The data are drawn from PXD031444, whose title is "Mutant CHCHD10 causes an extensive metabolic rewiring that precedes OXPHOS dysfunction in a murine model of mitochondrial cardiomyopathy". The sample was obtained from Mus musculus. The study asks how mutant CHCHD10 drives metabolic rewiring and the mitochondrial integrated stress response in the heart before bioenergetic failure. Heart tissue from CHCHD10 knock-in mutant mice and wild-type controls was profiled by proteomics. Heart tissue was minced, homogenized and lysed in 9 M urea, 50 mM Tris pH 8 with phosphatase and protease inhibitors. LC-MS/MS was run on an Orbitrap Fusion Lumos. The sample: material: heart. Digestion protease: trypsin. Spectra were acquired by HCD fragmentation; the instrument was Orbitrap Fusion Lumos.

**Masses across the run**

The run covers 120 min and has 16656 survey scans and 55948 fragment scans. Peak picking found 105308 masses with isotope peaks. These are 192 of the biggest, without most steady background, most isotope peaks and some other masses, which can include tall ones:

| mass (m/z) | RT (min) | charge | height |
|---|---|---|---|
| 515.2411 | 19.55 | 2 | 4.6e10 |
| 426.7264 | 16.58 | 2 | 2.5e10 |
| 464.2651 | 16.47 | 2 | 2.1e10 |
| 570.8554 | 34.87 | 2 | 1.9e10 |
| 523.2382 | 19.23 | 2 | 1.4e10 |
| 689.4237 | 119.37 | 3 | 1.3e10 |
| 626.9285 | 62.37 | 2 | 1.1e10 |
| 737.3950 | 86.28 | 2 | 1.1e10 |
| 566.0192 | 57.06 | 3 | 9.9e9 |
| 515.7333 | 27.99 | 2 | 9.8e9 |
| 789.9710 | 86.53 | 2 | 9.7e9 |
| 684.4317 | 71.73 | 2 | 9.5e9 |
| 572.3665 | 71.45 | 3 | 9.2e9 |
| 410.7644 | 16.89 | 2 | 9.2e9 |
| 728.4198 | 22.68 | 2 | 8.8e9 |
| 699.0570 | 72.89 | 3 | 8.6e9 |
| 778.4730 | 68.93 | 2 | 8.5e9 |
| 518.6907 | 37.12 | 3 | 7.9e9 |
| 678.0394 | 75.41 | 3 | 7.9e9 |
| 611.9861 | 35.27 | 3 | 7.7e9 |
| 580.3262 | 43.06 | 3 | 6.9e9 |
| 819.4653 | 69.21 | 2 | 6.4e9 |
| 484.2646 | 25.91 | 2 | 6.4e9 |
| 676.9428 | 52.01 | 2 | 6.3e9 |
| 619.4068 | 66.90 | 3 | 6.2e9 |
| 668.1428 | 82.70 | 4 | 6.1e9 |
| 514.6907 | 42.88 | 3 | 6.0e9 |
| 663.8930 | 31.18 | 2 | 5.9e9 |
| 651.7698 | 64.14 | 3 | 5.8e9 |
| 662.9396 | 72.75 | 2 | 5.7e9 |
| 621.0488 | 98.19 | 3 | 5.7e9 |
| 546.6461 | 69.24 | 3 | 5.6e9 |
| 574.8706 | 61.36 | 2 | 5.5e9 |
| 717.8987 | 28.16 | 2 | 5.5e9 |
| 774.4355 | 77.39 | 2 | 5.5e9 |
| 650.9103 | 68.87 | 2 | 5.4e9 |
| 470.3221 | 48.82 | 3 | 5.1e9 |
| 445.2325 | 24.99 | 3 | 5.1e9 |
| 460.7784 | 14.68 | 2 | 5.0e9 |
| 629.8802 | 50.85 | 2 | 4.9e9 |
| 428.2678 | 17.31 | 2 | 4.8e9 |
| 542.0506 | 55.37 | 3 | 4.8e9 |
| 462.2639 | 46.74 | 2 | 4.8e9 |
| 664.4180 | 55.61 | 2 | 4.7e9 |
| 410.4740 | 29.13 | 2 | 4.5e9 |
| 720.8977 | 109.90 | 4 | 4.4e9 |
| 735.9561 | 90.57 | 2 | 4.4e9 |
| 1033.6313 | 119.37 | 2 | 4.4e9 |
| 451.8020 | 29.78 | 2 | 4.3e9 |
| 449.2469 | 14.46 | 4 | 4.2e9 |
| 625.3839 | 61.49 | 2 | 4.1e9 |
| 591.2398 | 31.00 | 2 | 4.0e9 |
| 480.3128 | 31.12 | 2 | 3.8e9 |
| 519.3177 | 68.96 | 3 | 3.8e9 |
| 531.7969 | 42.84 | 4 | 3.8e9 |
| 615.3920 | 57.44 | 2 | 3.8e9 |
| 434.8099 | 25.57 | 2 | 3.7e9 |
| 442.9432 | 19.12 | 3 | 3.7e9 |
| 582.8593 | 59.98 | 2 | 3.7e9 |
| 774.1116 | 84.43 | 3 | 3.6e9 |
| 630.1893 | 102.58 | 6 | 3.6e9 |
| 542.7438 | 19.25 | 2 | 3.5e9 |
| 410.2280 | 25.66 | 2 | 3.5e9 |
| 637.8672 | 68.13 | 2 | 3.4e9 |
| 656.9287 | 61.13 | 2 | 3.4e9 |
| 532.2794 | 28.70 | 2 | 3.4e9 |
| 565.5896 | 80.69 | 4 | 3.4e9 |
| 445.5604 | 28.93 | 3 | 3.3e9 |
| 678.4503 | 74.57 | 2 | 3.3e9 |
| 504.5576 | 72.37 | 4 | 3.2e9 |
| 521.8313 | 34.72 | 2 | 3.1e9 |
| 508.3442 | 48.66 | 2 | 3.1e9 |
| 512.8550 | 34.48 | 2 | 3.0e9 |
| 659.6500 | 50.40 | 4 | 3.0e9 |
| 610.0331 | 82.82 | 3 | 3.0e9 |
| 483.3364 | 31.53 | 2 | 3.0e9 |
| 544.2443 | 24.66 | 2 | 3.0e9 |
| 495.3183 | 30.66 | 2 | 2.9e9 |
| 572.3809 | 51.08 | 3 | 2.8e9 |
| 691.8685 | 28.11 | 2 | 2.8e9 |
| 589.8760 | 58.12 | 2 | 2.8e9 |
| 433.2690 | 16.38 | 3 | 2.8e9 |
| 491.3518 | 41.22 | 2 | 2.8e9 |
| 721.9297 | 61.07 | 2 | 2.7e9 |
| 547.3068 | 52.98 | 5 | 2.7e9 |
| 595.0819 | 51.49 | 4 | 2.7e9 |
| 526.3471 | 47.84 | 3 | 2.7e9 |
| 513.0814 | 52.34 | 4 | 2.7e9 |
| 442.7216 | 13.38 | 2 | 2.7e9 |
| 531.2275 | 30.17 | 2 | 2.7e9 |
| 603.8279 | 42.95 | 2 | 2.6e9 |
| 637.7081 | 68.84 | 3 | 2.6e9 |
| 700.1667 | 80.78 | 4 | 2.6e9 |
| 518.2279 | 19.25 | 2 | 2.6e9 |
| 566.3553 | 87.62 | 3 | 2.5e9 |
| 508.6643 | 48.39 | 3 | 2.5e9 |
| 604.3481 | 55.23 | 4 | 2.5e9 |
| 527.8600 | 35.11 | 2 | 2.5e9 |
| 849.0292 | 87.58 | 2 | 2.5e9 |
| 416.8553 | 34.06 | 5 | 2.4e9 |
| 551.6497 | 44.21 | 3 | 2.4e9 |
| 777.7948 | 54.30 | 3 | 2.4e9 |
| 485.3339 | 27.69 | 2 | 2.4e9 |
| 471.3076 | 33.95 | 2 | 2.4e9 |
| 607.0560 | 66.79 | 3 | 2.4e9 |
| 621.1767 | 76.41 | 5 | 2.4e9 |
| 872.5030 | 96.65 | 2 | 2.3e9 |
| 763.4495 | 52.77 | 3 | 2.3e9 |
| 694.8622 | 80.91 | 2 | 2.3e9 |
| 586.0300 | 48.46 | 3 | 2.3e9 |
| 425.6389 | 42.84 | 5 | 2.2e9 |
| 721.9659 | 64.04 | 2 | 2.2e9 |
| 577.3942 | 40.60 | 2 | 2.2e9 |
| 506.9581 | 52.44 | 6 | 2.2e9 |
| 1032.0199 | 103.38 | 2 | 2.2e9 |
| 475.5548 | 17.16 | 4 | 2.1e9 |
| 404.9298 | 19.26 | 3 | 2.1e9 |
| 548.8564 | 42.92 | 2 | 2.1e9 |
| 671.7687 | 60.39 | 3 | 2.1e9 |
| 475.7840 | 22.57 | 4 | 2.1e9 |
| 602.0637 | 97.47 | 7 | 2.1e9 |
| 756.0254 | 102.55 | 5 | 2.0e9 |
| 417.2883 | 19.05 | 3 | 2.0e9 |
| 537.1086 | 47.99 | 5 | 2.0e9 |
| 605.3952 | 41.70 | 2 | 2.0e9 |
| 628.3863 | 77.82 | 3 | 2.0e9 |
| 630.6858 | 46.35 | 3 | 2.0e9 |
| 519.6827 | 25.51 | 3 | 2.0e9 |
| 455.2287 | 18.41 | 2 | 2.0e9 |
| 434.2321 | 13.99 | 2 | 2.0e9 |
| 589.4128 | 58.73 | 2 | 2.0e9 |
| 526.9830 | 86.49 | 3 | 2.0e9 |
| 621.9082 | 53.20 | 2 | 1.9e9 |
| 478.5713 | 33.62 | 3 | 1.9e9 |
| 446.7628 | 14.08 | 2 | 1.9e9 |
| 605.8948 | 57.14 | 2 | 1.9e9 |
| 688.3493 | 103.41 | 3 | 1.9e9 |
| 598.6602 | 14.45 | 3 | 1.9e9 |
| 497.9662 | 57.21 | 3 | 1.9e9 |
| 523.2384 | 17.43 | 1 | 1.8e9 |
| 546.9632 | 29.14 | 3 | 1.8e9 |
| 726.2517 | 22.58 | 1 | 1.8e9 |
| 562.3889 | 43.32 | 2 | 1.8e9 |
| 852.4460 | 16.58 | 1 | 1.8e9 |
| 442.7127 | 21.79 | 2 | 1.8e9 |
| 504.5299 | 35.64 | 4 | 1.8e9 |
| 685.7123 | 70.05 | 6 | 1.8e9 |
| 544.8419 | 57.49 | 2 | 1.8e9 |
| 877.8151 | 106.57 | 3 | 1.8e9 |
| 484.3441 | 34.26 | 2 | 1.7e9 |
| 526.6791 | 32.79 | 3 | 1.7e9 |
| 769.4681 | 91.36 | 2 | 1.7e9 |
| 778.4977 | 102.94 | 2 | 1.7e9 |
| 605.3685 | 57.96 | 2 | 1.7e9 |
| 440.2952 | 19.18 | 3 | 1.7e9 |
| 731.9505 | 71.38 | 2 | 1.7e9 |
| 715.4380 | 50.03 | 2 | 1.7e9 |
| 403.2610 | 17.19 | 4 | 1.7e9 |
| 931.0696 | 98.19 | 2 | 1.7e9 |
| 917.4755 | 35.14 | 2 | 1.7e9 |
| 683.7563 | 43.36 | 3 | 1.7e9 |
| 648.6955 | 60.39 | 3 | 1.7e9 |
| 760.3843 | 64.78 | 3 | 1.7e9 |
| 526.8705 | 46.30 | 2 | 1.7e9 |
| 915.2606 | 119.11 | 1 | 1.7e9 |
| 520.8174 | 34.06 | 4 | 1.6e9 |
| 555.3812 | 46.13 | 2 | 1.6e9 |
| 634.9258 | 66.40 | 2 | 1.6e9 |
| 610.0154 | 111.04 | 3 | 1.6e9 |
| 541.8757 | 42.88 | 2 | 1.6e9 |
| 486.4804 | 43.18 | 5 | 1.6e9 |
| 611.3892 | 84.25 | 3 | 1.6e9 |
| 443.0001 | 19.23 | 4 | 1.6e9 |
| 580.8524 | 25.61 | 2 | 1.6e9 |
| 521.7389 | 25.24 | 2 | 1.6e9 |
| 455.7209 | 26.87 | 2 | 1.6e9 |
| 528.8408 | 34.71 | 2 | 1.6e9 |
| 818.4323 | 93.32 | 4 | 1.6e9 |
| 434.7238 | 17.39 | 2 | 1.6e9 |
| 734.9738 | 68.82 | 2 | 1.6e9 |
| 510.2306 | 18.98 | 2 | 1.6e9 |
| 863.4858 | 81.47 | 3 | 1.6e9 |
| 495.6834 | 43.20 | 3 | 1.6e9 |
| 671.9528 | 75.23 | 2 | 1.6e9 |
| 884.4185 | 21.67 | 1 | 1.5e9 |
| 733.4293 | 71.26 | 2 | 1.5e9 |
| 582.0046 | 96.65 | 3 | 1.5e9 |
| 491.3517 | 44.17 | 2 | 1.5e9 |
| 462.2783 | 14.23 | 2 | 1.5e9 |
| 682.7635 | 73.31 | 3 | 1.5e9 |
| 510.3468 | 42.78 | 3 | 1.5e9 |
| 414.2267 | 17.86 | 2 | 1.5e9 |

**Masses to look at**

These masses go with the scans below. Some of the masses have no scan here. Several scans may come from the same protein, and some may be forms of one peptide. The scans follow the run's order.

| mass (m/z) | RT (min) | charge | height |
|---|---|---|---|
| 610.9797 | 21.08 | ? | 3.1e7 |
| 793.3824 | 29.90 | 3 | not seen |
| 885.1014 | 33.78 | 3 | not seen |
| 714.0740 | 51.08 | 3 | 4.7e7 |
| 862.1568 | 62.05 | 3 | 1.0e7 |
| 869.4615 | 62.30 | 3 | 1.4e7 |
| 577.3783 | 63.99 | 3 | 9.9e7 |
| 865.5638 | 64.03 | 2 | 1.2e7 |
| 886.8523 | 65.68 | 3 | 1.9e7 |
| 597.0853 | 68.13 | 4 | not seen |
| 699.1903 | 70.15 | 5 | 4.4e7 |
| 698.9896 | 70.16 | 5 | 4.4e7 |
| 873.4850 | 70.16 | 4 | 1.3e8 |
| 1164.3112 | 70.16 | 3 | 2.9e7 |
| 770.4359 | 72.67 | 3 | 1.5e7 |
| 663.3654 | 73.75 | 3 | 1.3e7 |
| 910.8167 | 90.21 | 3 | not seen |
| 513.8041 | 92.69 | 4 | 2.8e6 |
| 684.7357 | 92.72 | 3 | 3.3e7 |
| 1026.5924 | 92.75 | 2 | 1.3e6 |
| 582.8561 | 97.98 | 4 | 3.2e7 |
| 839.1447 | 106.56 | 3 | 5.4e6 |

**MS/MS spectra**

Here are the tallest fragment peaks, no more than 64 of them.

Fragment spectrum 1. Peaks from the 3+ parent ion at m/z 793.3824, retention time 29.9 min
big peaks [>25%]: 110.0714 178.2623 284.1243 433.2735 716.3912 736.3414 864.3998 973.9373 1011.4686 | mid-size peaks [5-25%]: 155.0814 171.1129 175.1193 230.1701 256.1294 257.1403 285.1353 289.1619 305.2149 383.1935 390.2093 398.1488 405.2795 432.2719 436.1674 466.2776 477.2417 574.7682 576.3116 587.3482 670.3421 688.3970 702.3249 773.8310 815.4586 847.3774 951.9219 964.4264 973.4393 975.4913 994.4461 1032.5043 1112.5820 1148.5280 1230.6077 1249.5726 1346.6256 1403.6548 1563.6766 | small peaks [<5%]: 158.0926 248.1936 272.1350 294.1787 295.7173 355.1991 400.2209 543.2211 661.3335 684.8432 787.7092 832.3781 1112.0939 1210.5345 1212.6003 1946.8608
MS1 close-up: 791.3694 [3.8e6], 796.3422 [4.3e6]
Annotation: 175.1193 y1 +R | 289.1619 y2 +N | 390.2093 y3 +T | 477.2417 y4 +S | 576.3116 y5 +V | 736.3414 y6 +C[Carbamidomethyl] | 864.3998 y7 +Q | 1011.4686 y8 +F | 1148.5280 y9 +H | 574.7682 y9++ | 1249.5726 y10 +T | 1346.6256 y11 +P | 1403.6548 y12 +G | 702.3249 y12++ | 1563.6766 y13 +C[Carbamidomethyl] | 973.4393 y17++ | 433.2735 b1 +[TMTpro]-Q | 587.3482 b3 +PG | 716.3912 b4 +E | 815.4586 b5 +V | 975.4913 b6 +C[Carbamidomethyl] | 1032.5043 b7 +G | 1230.6077 b9 +PT | 158.0926 y1-NH3 | 272.1350 y2-NH3 | 847.3774 y7-NH3 | 994.4461 y8-NH3 | 773.8310 y13-NH3++ | 964.4264 y17-H2O++ | 1212.6003 b9-H2O | 405.2795 a1 | 688.3970 a4 | 787.7092 parent-NH3+++ | 155.0814 int. PG | 256.1294 int. GPT | 257.1403 int. HF-CO | 284.1243 int. PGE | 285.1353 int. HF | 383.1935 int. PGEV | 436.1674 int. FQC[Carbamidomethyl] | 543.2211 int. PGEVC[Carbamidomethyl] | 110.0714 imm H | 305.2149 whole tag | 973.9373 y17++ isotope
Top hit: [TMTpro]-QPGEVC[Carbamidomethyl]GPTHFQC[Carbamidomethyl]VSTNR - secure, 99%
From: Basement membrane-specific heparan sulfate proteoglycan core protein (Hspg2, Q05793)

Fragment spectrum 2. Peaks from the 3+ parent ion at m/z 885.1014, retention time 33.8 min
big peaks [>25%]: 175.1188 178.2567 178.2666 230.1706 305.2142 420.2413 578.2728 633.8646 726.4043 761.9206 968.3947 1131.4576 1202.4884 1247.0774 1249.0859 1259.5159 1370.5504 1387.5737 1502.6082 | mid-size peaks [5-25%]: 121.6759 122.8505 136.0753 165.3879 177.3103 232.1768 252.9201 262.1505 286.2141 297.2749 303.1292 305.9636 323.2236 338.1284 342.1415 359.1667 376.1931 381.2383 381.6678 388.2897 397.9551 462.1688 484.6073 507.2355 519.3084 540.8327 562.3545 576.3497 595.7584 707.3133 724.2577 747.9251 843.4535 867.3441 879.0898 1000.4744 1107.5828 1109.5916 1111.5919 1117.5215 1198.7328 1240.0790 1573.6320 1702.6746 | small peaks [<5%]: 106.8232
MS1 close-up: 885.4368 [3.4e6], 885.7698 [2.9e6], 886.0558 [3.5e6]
Annotation: 175.1188 y1 +R | 262.1505 y2 +S | 376.1931 y3 +N | 507.2355 y4 +M | 578.2728 y5 +A | 707.3133 y6 +E | 867.3441 y7 +C[Carbamidomethyl] | 968.3947 y8 +T | 1131.4576 y9 +Y | 1202.4884 y10 +A | 1259.5159 y11 +G | 1387.5737 y12 +Q | 1502.6082 y13 +D | 1573.6320 y14 +A | 1702.6746 y15 +E | 1117.5215 y17++ +VK[TMTpro] | 420.2413 b1 +[TMTpro]-D | 519.3084 b2 +V | 540.8327 b4++ +K[TMTpro]E | 576.3497 b5++ +A | 633.8646 b6++ +D | 726.4043 b8++ +QG | 761.9206 b9++ +A | 843.4535 b10++ +Y | 1240.0790 b17++ | 359.1667 y3-NH3 | 1370.5504 y12-NH3 | 879.0898 parent-H2O+++ | 462.1688 int. TC[Carbamidomethyl]EA | 562.3545 int. K[TMTpro]E | 136.0753 imm Y | 305.2142 whole tag
Top hit: [TMTpro]-DVK[TMTpro]EADQGAYTC[Carbamidomethyl]EAMNSR - secure, 99%
From: Basement membrane-specific heparan sulfate proteoglycan core protein (Hspg2, Q05793)

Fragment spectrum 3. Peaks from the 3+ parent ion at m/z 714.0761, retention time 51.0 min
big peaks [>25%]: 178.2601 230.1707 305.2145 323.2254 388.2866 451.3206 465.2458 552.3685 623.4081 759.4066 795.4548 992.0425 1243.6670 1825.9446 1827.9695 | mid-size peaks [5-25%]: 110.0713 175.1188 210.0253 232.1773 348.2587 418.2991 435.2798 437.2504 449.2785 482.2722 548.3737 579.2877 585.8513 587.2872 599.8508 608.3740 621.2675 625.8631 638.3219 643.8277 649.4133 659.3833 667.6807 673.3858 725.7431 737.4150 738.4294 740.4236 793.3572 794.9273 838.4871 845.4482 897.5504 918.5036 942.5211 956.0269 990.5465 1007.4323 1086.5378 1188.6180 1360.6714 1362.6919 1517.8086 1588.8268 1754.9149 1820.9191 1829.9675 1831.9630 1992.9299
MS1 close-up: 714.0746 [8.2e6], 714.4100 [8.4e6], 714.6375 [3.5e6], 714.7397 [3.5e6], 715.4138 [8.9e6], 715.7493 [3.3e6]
Annotation: 451.3206 y1 +K[TMTpro] | 552.3685 y2 +T | 623.4081 y3 +A | 738.4294 y4 +D | 795.4548 y5 +G | 942.5211 y6 +F | 1243.6670 y9 +PGF | 838.4871 y10++ +K[TMTpro] | 465.2458 b1 +[TMTpro]-C[Carbamidomethyl] | 897.5504 b2 +K[TMTpro] | 449.2785 b2++ | 599.8508 b5++ +PGF | 673.3858 b6++ +F | 1517.8086 b8 +GD | 759.4066 b8++ | 794.9273 b9++ +A | 845.4482 b10++ +T | 437.2504 a1 | 621.2675 int. PGFFGD | 305.2145 whole tag
Top hit: [TMTpro]-C[Carbamidomethyl]K[TMTpro]PGFFGDATK[TMTpro] - secure, 99%
From: Basement membrane-specific heparan sulfate proteoglycan core protein (Hspg2, Q05793)

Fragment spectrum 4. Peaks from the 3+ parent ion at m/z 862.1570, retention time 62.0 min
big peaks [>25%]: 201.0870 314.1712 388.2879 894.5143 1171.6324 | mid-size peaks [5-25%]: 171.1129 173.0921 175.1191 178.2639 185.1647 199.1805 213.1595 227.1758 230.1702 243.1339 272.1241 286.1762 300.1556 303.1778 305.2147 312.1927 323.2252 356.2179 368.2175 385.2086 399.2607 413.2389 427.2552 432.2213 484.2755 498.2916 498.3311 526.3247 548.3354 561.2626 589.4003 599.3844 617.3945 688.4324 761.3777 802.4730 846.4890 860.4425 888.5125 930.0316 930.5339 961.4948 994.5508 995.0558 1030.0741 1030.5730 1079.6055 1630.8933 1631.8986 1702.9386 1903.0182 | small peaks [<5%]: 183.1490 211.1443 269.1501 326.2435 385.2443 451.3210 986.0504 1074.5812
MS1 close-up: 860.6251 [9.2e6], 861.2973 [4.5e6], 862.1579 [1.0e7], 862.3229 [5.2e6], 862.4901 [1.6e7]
Annotation: 175.1191 y1 +R | 303.1778 y2 +Q | 432.2213 y3 +E | 561.2626 y4 +E | 761.3777 y6 +TV | 860.4425 y7 +V | 961.4948 y8 +T | 1074.5812 y9 +I | 1171.6324 y10 +P | 802.4730 y11++ +K[TMTpro] | 894.5143 y13++ +PS | 930.0316 y14++ +A | 994.5508 y15++ +E | 1030.0741 y16++ +A | 1079.6055 y17++ +V | 201.0870 b2 +AE | 314.1712 b3 +L | 427.2552 b4 +L | 526.3247 b5 +V | 173.0921 a2 | 286.1762 a3 | 399.2607 a4 | 498.3311 a5 | 171.1129 int. VA | 183.1490 int. PI-CO | 185.1647 int. LV-CO | 199.1805 int. LL-CO | 211.1443 int. PI | 213.1595 int. LV | 227.1758 int. LL | 243.1339 int. EL | 272.1241 int. AEA | 300.1556 int. VAE | 312.1927 int. PIT | 326.2435 int. LLV | 356.2179 int. ELL | 413.2389 int. LVAE | 599.3844 int. PSK[TMTpro]-H2O | 617.3945 int. PSK[TMTpro] | 688.4324 int. APSK[TMTpro] | 305.2147 whole tag | 930.5339 y14++ isotope | 995.0558 y15++ isotope | 1030.5730 y16++ isotope
Top hit: AELLVAEAPSK[TMTpro]PITVTVEEQR - secure, 99%
From: a variant or close relative of Basement membrane-specific heparan sulfate proteoglycan core protein (Hspg2, Q05793)

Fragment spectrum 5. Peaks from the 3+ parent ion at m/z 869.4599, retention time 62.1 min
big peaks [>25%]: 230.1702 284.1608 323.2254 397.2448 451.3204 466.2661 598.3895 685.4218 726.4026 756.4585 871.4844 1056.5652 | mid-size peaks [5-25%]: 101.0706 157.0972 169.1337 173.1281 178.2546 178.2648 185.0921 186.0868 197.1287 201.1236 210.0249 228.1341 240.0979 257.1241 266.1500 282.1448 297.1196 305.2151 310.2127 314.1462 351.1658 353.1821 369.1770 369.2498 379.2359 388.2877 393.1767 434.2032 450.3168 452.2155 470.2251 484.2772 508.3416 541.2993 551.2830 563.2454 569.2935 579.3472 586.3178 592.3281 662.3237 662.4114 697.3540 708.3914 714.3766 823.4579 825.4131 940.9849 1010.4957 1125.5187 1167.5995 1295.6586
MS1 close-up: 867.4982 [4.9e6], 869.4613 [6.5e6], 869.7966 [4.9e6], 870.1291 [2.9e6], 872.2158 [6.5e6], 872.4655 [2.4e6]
Annotation: 451.3204 y1 +K[TMTpro] | 598.3895 y2 +F | 685.4218 y3 +S | 756.4585 y4 +A | 871.4844 y5 +D | 1056.5652 y7 +GQ | 940.9849 y15++ | 185.0921 b2 +SP | 284.1608 b3 +V | 397.2448 b4 +I | 484.2772 b5 +S | 726.4026 b7 +IE | 823.4579 b8 +P | 1167.5995 y8-NH3 | 1295.6586 y9-NH3 | 266.1500 b3-H2O | 379.2359 b4-H2O | 466.2661 b5-H2O | 579.3472 b6-H2O | 708.3914 b7-H2O | 157.0972 a2 | 369.2498 a4 | 169.1337 int. PV-CO | 173.1281 int. IS-CO | 186.0868 int. QG | 197.1287 int. PV | 201.1236 int. IS | 228.1341 int. VQ | 257.1241 int. QQ | 282.1448 int. PPS | 310.2127 int. PVI | 314.1462 int. QQG | 369.1770 int. PPSS | 470.2251 int. PPSST | 569.2935 int. PPSSTV | 101.0706 imm Q | 305.2151 whole tag
Top hit: SPVISIEPPSSTVQQGQDASFK[TMTpro] - secure, 99%
From: Basement membrane-specific heparan sulfate proteoglycan core protein (Hspg2, Q05793)

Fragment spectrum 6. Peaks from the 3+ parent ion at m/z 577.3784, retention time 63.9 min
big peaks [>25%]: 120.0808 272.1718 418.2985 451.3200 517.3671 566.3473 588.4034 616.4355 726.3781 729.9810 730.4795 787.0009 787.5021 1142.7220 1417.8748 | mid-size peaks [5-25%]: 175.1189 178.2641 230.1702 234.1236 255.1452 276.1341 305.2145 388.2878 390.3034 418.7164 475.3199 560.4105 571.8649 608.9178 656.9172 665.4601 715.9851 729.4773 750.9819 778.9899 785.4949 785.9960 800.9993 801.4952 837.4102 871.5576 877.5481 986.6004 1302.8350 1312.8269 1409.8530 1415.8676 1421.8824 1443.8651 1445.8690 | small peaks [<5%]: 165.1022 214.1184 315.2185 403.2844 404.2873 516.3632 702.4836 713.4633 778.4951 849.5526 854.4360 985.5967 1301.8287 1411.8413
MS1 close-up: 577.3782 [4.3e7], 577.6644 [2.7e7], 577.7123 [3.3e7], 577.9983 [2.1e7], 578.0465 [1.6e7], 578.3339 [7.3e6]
Annotation: 175.1189 y1 +R | 272.1718 y2 +P | 1142.7220 y7 | 571.8649 y7++ | 1312.8269 y9 +GI | 656.9172 y9++ | 418.2985 b1 +[TMTpro]-L | 475.3199 b2 +G | 588.4034 b3 +I | 608.9178 b6++ +PVK[TMTpro] | 665.4601 b7++ +L | 729.9810 b8++ +E | 255.1452 y2-NH3 | 390.3034 a1 | 560.4105 a3 | 871.5576 int. PVK[TMTpro]LE | 305.2145 whole tag
Top hit: [TMTpro]-LGIPVK[TMTpro]LEPR - secure, 99%
From: Basement membrane-specific heparan sulfate proteoglycan core protein (Hspg2, Q05793)
Apparently also in the isolation window: [TMTpro]-LVVNFQC[Carbamidomethyl]DK[TMTpro] (3+), giving 451.3200 y1 | 517.3671 b2 | 566.3473 y2 | 616.4355 b3 | 726.3781 y3 | 730.4795 b4 | 854.4360 y4 | 877.5481 b5

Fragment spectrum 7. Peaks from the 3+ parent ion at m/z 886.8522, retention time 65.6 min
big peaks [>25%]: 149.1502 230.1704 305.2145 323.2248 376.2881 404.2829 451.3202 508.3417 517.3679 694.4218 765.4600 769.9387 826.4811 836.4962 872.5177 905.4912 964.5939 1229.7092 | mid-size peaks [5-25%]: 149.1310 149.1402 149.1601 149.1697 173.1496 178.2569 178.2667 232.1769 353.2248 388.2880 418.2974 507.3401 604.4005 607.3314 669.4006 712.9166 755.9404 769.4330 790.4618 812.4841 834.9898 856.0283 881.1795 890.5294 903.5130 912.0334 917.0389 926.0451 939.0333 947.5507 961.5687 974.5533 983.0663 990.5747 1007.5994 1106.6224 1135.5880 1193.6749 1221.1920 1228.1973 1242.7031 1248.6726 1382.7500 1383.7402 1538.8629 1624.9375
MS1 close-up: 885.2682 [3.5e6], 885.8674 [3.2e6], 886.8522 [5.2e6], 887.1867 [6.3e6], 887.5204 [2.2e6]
Annotation: none
Top hit: unknown

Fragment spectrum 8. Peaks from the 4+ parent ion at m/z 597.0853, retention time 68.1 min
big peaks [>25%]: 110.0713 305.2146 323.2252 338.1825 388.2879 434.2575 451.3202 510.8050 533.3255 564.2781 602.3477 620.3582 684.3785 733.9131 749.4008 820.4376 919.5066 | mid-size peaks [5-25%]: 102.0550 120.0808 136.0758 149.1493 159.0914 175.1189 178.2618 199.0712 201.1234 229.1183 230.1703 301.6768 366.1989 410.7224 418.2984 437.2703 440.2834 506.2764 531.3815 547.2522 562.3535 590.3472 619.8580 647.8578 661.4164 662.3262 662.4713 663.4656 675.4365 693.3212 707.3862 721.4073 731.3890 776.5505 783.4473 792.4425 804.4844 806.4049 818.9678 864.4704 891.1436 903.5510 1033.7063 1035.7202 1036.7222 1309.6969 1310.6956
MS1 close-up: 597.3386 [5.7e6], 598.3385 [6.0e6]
Annotation: 175.1189 y1 +R | 338.1825 y2 +Y | 564.2781 y4 +PE | 693.3212 y5 +E | 806.4049 y6 +L | 619.8580 y7++ +K[TMTpro] | 684.3785 y8++ +E | 733.9131 y9++ +V | 783.4473 y10++ +V | 818.9678 y11++ +A | 434.2575 b1 +[TMTpro]-E | 533.3255 b2 +V | 620.3582 b3 +S | 749.4008 b4 +E | 820.4376 b5 +A | 919.5066 b6 +V | 547.2522 y4-NH3 | 602.3477 b3-H2O | 731.3890 b4-H2O | 721.4073 a4 | 792.4425 a5 | 201.1234 int. VE-CO | 229.1183 int. VE | 562.3535 int. EK[TMTpro] | 661.4164 int. VEK[TMTpro] | 675.4365 int. EK[TMTpro]L | 804.4844 int. EK[TMTpro]LE | 102.0550 imm E | 136.0758 imm Y | 305.2146 whole tag
Top hit: [TMTpro]-EVSEAVVEK[TMTpro]LEPEYR - secure, 99%
From: Basement membrane-specific heparan sulfate proteoglycan core protein (Hspg2, Q05793)

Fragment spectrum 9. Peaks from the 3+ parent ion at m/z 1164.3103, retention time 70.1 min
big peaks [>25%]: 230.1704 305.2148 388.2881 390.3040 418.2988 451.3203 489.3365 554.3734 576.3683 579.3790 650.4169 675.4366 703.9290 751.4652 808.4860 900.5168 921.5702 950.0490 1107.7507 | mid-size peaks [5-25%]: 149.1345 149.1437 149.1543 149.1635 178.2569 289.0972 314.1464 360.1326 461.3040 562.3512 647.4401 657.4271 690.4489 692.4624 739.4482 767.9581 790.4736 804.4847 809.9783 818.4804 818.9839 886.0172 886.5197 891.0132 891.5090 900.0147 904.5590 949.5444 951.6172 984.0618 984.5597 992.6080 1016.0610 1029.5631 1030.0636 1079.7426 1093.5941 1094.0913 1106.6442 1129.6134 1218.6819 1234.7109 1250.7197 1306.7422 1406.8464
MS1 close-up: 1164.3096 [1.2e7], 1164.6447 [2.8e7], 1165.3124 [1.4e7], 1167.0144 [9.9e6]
Annotation: 451.3203 y1 +K[TMTpro] | 579.3790 y2 +Q | 650.4169 y3 +A | 751.4652 y4 +T | 808.4860 y5 +G | 921.5702 y6 +L | 992.6080 y7 +A | 1106.6442 y8 +N | 1234.7109 y9 +Q | 418.2988 b1 +[TMTpro]-I | 489.3365 b2 +A | 576.3683 b3 +S | 675.4366 b4 +V | 554.3734 b5++ +K[TMTpro] | 1406.8464 b8 +PSD | 703.9290 b8++ | 739.4482 b9++ +A | 767.9581 b10++ +G | 818.4804 b11++ +T | 900.0147 b12++ +Y | 949.5444 b13++ +V | 1029.5631 b14++ +C[Carbamidomethyl] | 1093.5941 b15++ +Q | 562.3512 y2-NH3 | 790.4736 y5-H2O | 657.4271 b4-H2O | 891.0132 b12-H2O++ | 891.5090 b12-NH3++ | 390.3040 a1 | 647.4401 a4 | 289.0972 int. C[Carbamidomethyl]Q | 314.1464 int. AQN | 360.1326 int. C[Carbamidomethyl]QA | 690.4489 int. ASVK[TMTpro] | 305.2148 whole tag | 818.9839 b11++ isotope | 900.5168 b12++ isotope | 950.0490 b13++ isotope | 1030.0636 b14++ isotope | 1094.0913 b15++ isotope
Top hit: [TMTpro]-IASVK[TMTpro]PSDAGTYVC[Carbamidomethyl]QAQNALGTAQK[TMTpro] - secure, 99%
From: Basement membrane-specific heparan sulfate proteoglycan core protein (Hspg2, Q05793)

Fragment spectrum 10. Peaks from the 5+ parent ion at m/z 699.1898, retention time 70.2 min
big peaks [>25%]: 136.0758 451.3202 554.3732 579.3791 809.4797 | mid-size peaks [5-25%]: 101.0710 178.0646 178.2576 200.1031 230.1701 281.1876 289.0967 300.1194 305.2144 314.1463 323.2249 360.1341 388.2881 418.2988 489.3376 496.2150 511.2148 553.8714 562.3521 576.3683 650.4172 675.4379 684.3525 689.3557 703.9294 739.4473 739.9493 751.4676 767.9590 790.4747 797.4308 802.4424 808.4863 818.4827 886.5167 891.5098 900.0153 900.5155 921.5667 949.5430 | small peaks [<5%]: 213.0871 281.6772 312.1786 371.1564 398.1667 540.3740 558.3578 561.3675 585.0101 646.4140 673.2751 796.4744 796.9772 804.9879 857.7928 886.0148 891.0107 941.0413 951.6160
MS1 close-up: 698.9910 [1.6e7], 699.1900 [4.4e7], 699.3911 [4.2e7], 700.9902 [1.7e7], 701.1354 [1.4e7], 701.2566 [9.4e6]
Annotation: 451.3202 y1 +K[TMTpro] | 579.3791 y2 +Q | 650.4172 y3 +A | 751.4676 y4 +T | 808.4863 y5 +G | 921.5667 y6 +L | 418.2988 b1 +[TMTpro]-I | 489.3376 b2 +A | 576.3683 b3 +S | 675.4379 b4 +V | 554.3732 b5++ +K[TMTpro] | 646.4140 b7++ +PS | 703.9294 b8++ +D | 739.4473 b9++ +A | 767.9590 b10++ +G | 818.4827 b11++ +T | 900.0153 b12++ +Y | 949.5430 b13++ +V | 561.3675 y2-H2O | 562.3521 y2-NH3 | 281.6772 y2-NH3++ | 790.4747 y5-H2O | 558.3578 b3-H2O | 809.4797 b11-H2O++ | 891.0107 b12-H2O++ | 941.0413 b13-NH3++ | 200.1031 int. QA | 289.0967 int. C[Carbamidomethyl]Q | 300.1194 int. PSD | 314.1463 int. AQN | 360.1341 int. C[Carbamidomethyl]QA | 371.1564 int. PSDA | 101.0710 imm Q | 136.0758 imm Y | 305.2144 whole tag | 739.9493 b9++ isotope | 891.5098 b12-H2O++ isotope | 900.5155 b12++ isotope
Top hit: [TMTpro]-IASVK[TMTpro]PSDAGTYVC[Carbamidomethyl]QAQNALGTAQK[TMTpro] isolated at M+1 - probable, 95%
From: Basement membrane-specific heparan sulfate proteoglycan core protein (Hspg2, Q05793)

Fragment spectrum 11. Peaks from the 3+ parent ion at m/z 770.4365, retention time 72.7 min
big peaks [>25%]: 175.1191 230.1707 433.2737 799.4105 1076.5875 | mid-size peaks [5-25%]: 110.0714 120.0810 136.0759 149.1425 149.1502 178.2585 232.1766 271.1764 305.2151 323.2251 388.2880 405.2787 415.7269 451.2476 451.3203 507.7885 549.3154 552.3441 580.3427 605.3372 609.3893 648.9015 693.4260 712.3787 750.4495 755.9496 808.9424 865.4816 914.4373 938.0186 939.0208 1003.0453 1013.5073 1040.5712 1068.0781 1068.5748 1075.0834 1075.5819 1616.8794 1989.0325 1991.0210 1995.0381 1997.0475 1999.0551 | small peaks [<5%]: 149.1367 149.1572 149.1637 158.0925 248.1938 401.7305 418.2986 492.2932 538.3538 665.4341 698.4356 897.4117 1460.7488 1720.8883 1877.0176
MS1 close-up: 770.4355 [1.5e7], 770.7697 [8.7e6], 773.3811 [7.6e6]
Annotation: 175.1191 y1 +R | 492.2932 y4 +GFL | 549.3154 y5 +G | 712.3787 y6 +Y | 799.4105 y7 +S | 914.4373 y8 +D | 1013.5073 y9 +V | 1616.8794 y12 +GNK[TMTpro] | 808.9424 y12++ | 865.4816 y13++ +L | 1877.0176 y14 +F | 939.0208 y14++ | 433.2737 b1 +[TMTpro]-Q | 580.3427 b2 +F | 693.4260 b3 +L | 750.4495 b4 +G | 648.9015 b6++ +NK[TMTpro] | 698.4356 b7++ +V | 755.9496 b8++ +D | 938.0186 b12++ | 158.0925 y1-NH3 | 271.1764 y2-NH3 | 897.4117 y8-NH3 | 1003.0453 b13-NH3++ | 405.2787 a1 | 552.3441 a2 | 665.4341 a3 | 120.0810 imm F | 136.0759 imm Y | 305.2151 whole tag
Top hit: [TMTpro]-QFLGNK[TMTpro]VDSYGGFLR - secure, 99%
From: Basement membrane-specific heparan sulfate proteoglycan core protein (Hspg2, Q05793)

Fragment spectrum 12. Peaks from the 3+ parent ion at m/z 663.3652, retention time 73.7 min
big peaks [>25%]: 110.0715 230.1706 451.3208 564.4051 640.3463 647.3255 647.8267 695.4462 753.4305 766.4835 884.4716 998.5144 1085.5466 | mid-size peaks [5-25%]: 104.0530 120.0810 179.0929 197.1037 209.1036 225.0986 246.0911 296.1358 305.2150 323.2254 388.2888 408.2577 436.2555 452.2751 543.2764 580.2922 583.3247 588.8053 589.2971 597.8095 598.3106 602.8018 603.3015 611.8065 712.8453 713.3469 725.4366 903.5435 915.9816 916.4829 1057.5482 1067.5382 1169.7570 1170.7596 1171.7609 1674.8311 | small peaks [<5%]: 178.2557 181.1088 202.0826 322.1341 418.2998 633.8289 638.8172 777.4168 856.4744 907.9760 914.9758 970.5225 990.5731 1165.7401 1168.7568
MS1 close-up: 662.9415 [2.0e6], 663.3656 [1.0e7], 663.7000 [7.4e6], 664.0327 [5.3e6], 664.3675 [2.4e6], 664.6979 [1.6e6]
Annotation: 451.3208 y1 +K[TMTpro] | 564.4051 y2 +L | 695.4462 y3 +M | 766.4835 y4 +A | 903.5435 y5 +H | 452.2751 y5++ | 990.5731 y6 +S | 436.2555 b1 +[TMTpro]-M | 583.3247 b2 +F | 640.3463 b3 +G | 753.4305 b4 +L | 884.4716 b5 +M | 998.5144 b6 +N | 1085.5466 b7 +S | 611.8065 b8++ +H | 647.3255 b9++ +A | 712.8453 b10++ +M | 1067.5382 b7-H2O | 602.8018 b8-H2O++ | 638.8172 b9-NH3++ | 408.2577 a1 | 725.4366 a4 | 856.4744 a5 | 970.5225 a6 | 1057.5482 a7 | 181.1088 int. HA-CO | 197.1037 int. SH-CO | 202.0826 int. NS | 209.1036 int. HA | 225.0986 int. SH | 246.0911 int. MN | 296.1358 int. SHA | 104.0530 imm M | 110.0715 imm H | 120.0810 imm F | 305.2150 whole tag | 647.8267 b9++ isotope | 713.3469 b10++ isotope
Top hit: [TMTpro]-MFGLMNSHAMLK[TMTpro] - secure, 99%
From: Basement membrane-specific heparan sulfate proteoglycan core protein (Hspg2, Q05793)

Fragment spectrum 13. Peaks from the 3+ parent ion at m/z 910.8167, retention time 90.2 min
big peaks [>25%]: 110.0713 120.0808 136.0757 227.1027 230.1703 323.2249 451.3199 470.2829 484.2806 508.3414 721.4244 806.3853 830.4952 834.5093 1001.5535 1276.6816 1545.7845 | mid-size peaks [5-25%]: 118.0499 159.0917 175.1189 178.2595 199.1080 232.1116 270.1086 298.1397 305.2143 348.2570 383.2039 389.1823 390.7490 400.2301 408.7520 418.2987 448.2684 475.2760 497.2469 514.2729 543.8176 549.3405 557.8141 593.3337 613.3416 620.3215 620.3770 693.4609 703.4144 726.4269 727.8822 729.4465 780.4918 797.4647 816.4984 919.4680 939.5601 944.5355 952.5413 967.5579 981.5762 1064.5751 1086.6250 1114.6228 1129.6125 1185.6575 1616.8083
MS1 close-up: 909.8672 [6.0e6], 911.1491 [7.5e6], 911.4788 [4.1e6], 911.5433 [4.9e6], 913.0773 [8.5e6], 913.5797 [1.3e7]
Annotation: 175.1189 y1 +R | 400.2301 y3 +PQ | 514.2729 y4 +N | 613.3416 y5 +V | 726.4269 y6 +L | 797.4647 y7 +A | 944.5355 y8 +F | 1001.5535 y9 +G | 1129.6125 y10 +Q | 1276.6816 y11 +F | 1545.7845 y14 +PGD | 1616.8083 y15 +A | 729.4465 b4 | 830.4952 b5 +T | 967.5579 b6 +H | 484.2806 b6++ | 1114.6228 b7 +F | 557.8141 b7++ | 1185.6575 b8 +A | 593.3337 b8++ | 727.8822 b11++ +PGD | 383.2039 y3-NH3 | 497.2469 y4-NH3 | 475.2760 b6-H2O++ | 939.5601 a6 | 1086.6250 a7 | 270.1086 int. PGD | 110.0713 imm H | 120.0808 imm F | 305.2143 whole tag
Top hit: [TMTpro]-Q[Ammonia-loss]LISTHFAPGDFQGFALVNPQR - favoured, 65% or [TMTpro]-LQ[Ammonia-loss]ISTHFAPGDFQGFALVNPQR - outside chance, 5%
From: Basement membrane-specific heparan sulfate proteoglycan core protein (Hspg2, Q05793), if the peptide is right

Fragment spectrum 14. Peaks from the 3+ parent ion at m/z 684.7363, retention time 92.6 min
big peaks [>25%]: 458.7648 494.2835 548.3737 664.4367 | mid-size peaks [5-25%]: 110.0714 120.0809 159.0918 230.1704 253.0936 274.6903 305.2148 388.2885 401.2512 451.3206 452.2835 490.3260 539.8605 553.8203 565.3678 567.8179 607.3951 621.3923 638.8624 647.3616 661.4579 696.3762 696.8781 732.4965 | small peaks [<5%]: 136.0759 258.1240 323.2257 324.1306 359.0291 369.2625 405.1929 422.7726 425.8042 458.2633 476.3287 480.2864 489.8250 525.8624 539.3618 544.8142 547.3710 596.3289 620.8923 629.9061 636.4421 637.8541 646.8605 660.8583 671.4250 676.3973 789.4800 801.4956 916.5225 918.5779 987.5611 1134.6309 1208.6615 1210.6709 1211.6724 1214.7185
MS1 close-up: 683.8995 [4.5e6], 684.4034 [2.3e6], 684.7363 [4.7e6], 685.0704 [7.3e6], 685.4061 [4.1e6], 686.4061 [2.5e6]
Annotation: 451.3206 y1 +K[TMTpro] | 548.3737 y2 +P | 274.6903 y2++ | 661.4579 y3 +L | 732.4965 y4 +A | 918.5779 y5 +W | 452.2835 b1 +[TMTpro]-F | 565.3678 b2 +L | 664.4367 b3 +V | 801.4956 b4 +H | 401.2512 b4++ | 916.5225 b5 +D | 458.7648 b5++ | 987.5611 b6 +A | 494.2835 b6++ | 1134.6309 b7 +F | 567.8179 b7++ | 660.8583 b8++ +W | 696.3762 b9++ +A | 636.4421 a3 | 253.0936 int. HD | 258.1240 int. WA | 324.1306 int. HDA | 405.1929 int. AFW | 110.0714 imm H | 120.0809 imm F | 159.0918 imm W | 305.2148 whole tag | 696.8781 b9++ isotope
Top hit: [TMTpro]-FLVHDAFWALPK[TMTpro] - secure, 99%
From: Basement membrane-specific heparan sulfate proteoglycan core protein (Hspg2, Q05793)

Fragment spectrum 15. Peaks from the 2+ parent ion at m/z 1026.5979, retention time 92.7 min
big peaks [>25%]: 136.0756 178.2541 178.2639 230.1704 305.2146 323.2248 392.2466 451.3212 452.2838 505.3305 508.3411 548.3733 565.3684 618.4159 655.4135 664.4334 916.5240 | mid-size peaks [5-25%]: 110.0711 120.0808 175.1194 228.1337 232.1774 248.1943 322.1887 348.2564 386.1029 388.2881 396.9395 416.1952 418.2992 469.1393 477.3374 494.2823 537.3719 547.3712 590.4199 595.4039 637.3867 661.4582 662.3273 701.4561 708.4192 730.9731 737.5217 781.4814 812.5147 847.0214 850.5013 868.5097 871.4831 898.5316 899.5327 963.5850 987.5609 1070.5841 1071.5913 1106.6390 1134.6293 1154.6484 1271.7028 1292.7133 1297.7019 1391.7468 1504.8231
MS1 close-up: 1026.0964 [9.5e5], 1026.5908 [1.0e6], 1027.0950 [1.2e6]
Same neutral mass as scan 14, in a different charge state and at about the same time. Shared peaks include that scan's b3, b5, b6, b6++, b7, y1, y2 and y3.
Annotation: 451.3212 y1 +K[TMTpro] | 548.3733 y2 +P | 661.4582 y3 +L | 452.2838 b1 +[TMTpro]-F | 565.3684 b2 +L | 664.4334 b3 +V | 916.5240 b5 +HD | 987.5609 b6 +A | 494.2823 b6++ | 1134.6293 b7 +F | 1391.7468 b9 +WA | 1504.8231 b10 +L | 537.3719 a2 | 1106.6390 a7 | 110.0711 imm H | 120.0808 imm F | 305.2146 whole tag
Top hit: [TMTpro]-FLVHDAFWALPK[TMTpro] - secure, 99%
From: Basement membrane-specific heparan sulfate proteoglycan core protein (Hspg2, Q05793)

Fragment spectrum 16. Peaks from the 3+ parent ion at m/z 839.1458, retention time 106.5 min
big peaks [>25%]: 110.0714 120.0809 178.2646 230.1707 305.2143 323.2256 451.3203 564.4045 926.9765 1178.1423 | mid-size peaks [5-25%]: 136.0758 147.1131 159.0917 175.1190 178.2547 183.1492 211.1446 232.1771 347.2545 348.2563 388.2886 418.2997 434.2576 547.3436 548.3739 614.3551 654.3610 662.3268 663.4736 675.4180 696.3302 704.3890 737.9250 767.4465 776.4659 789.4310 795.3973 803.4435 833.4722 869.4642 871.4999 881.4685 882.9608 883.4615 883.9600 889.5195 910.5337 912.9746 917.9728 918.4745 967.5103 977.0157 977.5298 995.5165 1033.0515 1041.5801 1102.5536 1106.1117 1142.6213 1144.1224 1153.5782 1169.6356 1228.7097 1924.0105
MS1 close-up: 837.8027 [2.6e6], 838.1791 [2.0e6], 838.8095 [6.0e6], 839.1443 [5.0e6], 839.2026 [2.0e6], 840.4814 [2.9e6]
Annotation: none
Top hit: unassigned

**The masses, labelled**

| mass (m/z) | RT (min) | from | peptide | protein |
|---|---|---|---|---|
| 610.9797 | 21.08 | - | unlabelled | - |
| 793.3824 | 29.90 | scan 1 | [TMTpro]-QPGEVC[Carbamidomethyl]GPTHFQC[Carbamidomethyl]VSTNR | Hspg2 |
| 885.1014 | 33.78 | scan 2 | [TMTpro]-DVK[TMTpro]EADQGAYTC[Carbamidomethyl]EAMNSR | Hspg2 |
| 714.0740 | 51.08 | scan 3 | [TMTpro]-C[Carbamidomethyl]K[TMTpro]PGFFGDATK[TMTpro] | Hspg2 |
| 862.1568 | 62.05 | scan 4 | AELLVAEAPSK[TMTpro]PITVTVEEQR | a variant or close relative of Hspg2 |
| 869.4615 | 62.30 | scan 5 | SPVISIEPPSSTVQQGQDASFK[TMTpro] | Hspg2 |
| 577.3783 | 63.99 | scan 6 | [TMTpro]-LGIPVK[TMTpro]LEPR | Hspg2 |
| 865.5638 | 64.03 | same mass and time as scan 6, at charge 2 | [TMTpro]-LGIPVK[TMTpro]LEPR | Hspg2 |
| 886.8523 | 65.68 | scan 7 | unlabelled | - |
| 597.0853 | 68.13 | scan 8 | [TMTpro]-EVSEAVVEK[TMTpro]LEPEYR | Hspg2 |
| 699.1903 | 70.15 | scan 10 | [TMTpro]-IASVK[TMTpro]PSDAGTYVC[Carbamidomethyl]QAQNALGTAQK[TMTpro] isolated at M+1 | Hspg2 |
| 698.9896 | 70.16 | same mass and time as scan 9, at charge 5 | [TMTpro]-IASVK[TMTpro]PSDAGTYVC[Carbamidomethyl]QAQNALGTAQK[TMTpro] | Hspg2 |
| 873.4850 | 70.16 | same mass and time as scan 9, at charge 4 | [TMTpro]-IASVK[TMTpro]PSDAGTYVC[Carbamidomethyl]QAQNALGTAQK[TMTpro] | Hspg2 |
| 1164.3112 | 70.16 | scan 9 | [TMTpro]-IASVK[TMTpro]PSDAGTYVC[Carbamidomethyl]QAQNALGTAQK[TMTpro] | Hspg2 |
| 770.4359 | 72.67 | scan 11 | [TMTpro]-QFLGNK[TMTpro]VDSYGGFLR | Hspg2 |
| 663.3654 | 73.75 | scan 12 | [TMTpro]-MFGLMNSHAMLK[TMTpro] | Hspg2 |
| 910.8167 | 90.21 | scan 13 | [TMTpro]-Q[Ammonia-loss]LISTHFAPGDFQGFALVNPQR (uncertain) | Hspg2, if the peptide is right |
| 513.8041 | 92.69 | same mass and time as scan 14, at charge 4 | [TMTpro]-FLVHDAFWALPK[TMTpro] | Hspg2 |
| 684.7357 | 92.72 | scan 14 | [TMTpro]-FLVHDAFWALPK[TMTpro] | Hspg2 |
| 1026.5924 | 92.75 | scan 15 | [TMTpro]-FLVHDAFWALPK[TMTpro] | Hspg2 |
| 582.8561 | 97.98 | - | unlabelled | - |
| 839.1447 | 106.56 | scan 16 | unlabelled | - |

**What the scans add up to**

- Scans 1, 2, 3, 4, 5, 6, 8, 9, 10, 11, 12, 14 and 15: 11 peptides of Basement membrane-specific heparan sulfate proteoglycan core protein (Hspg2, Q05793) or of its close relatives. Scan 13 may belong here too.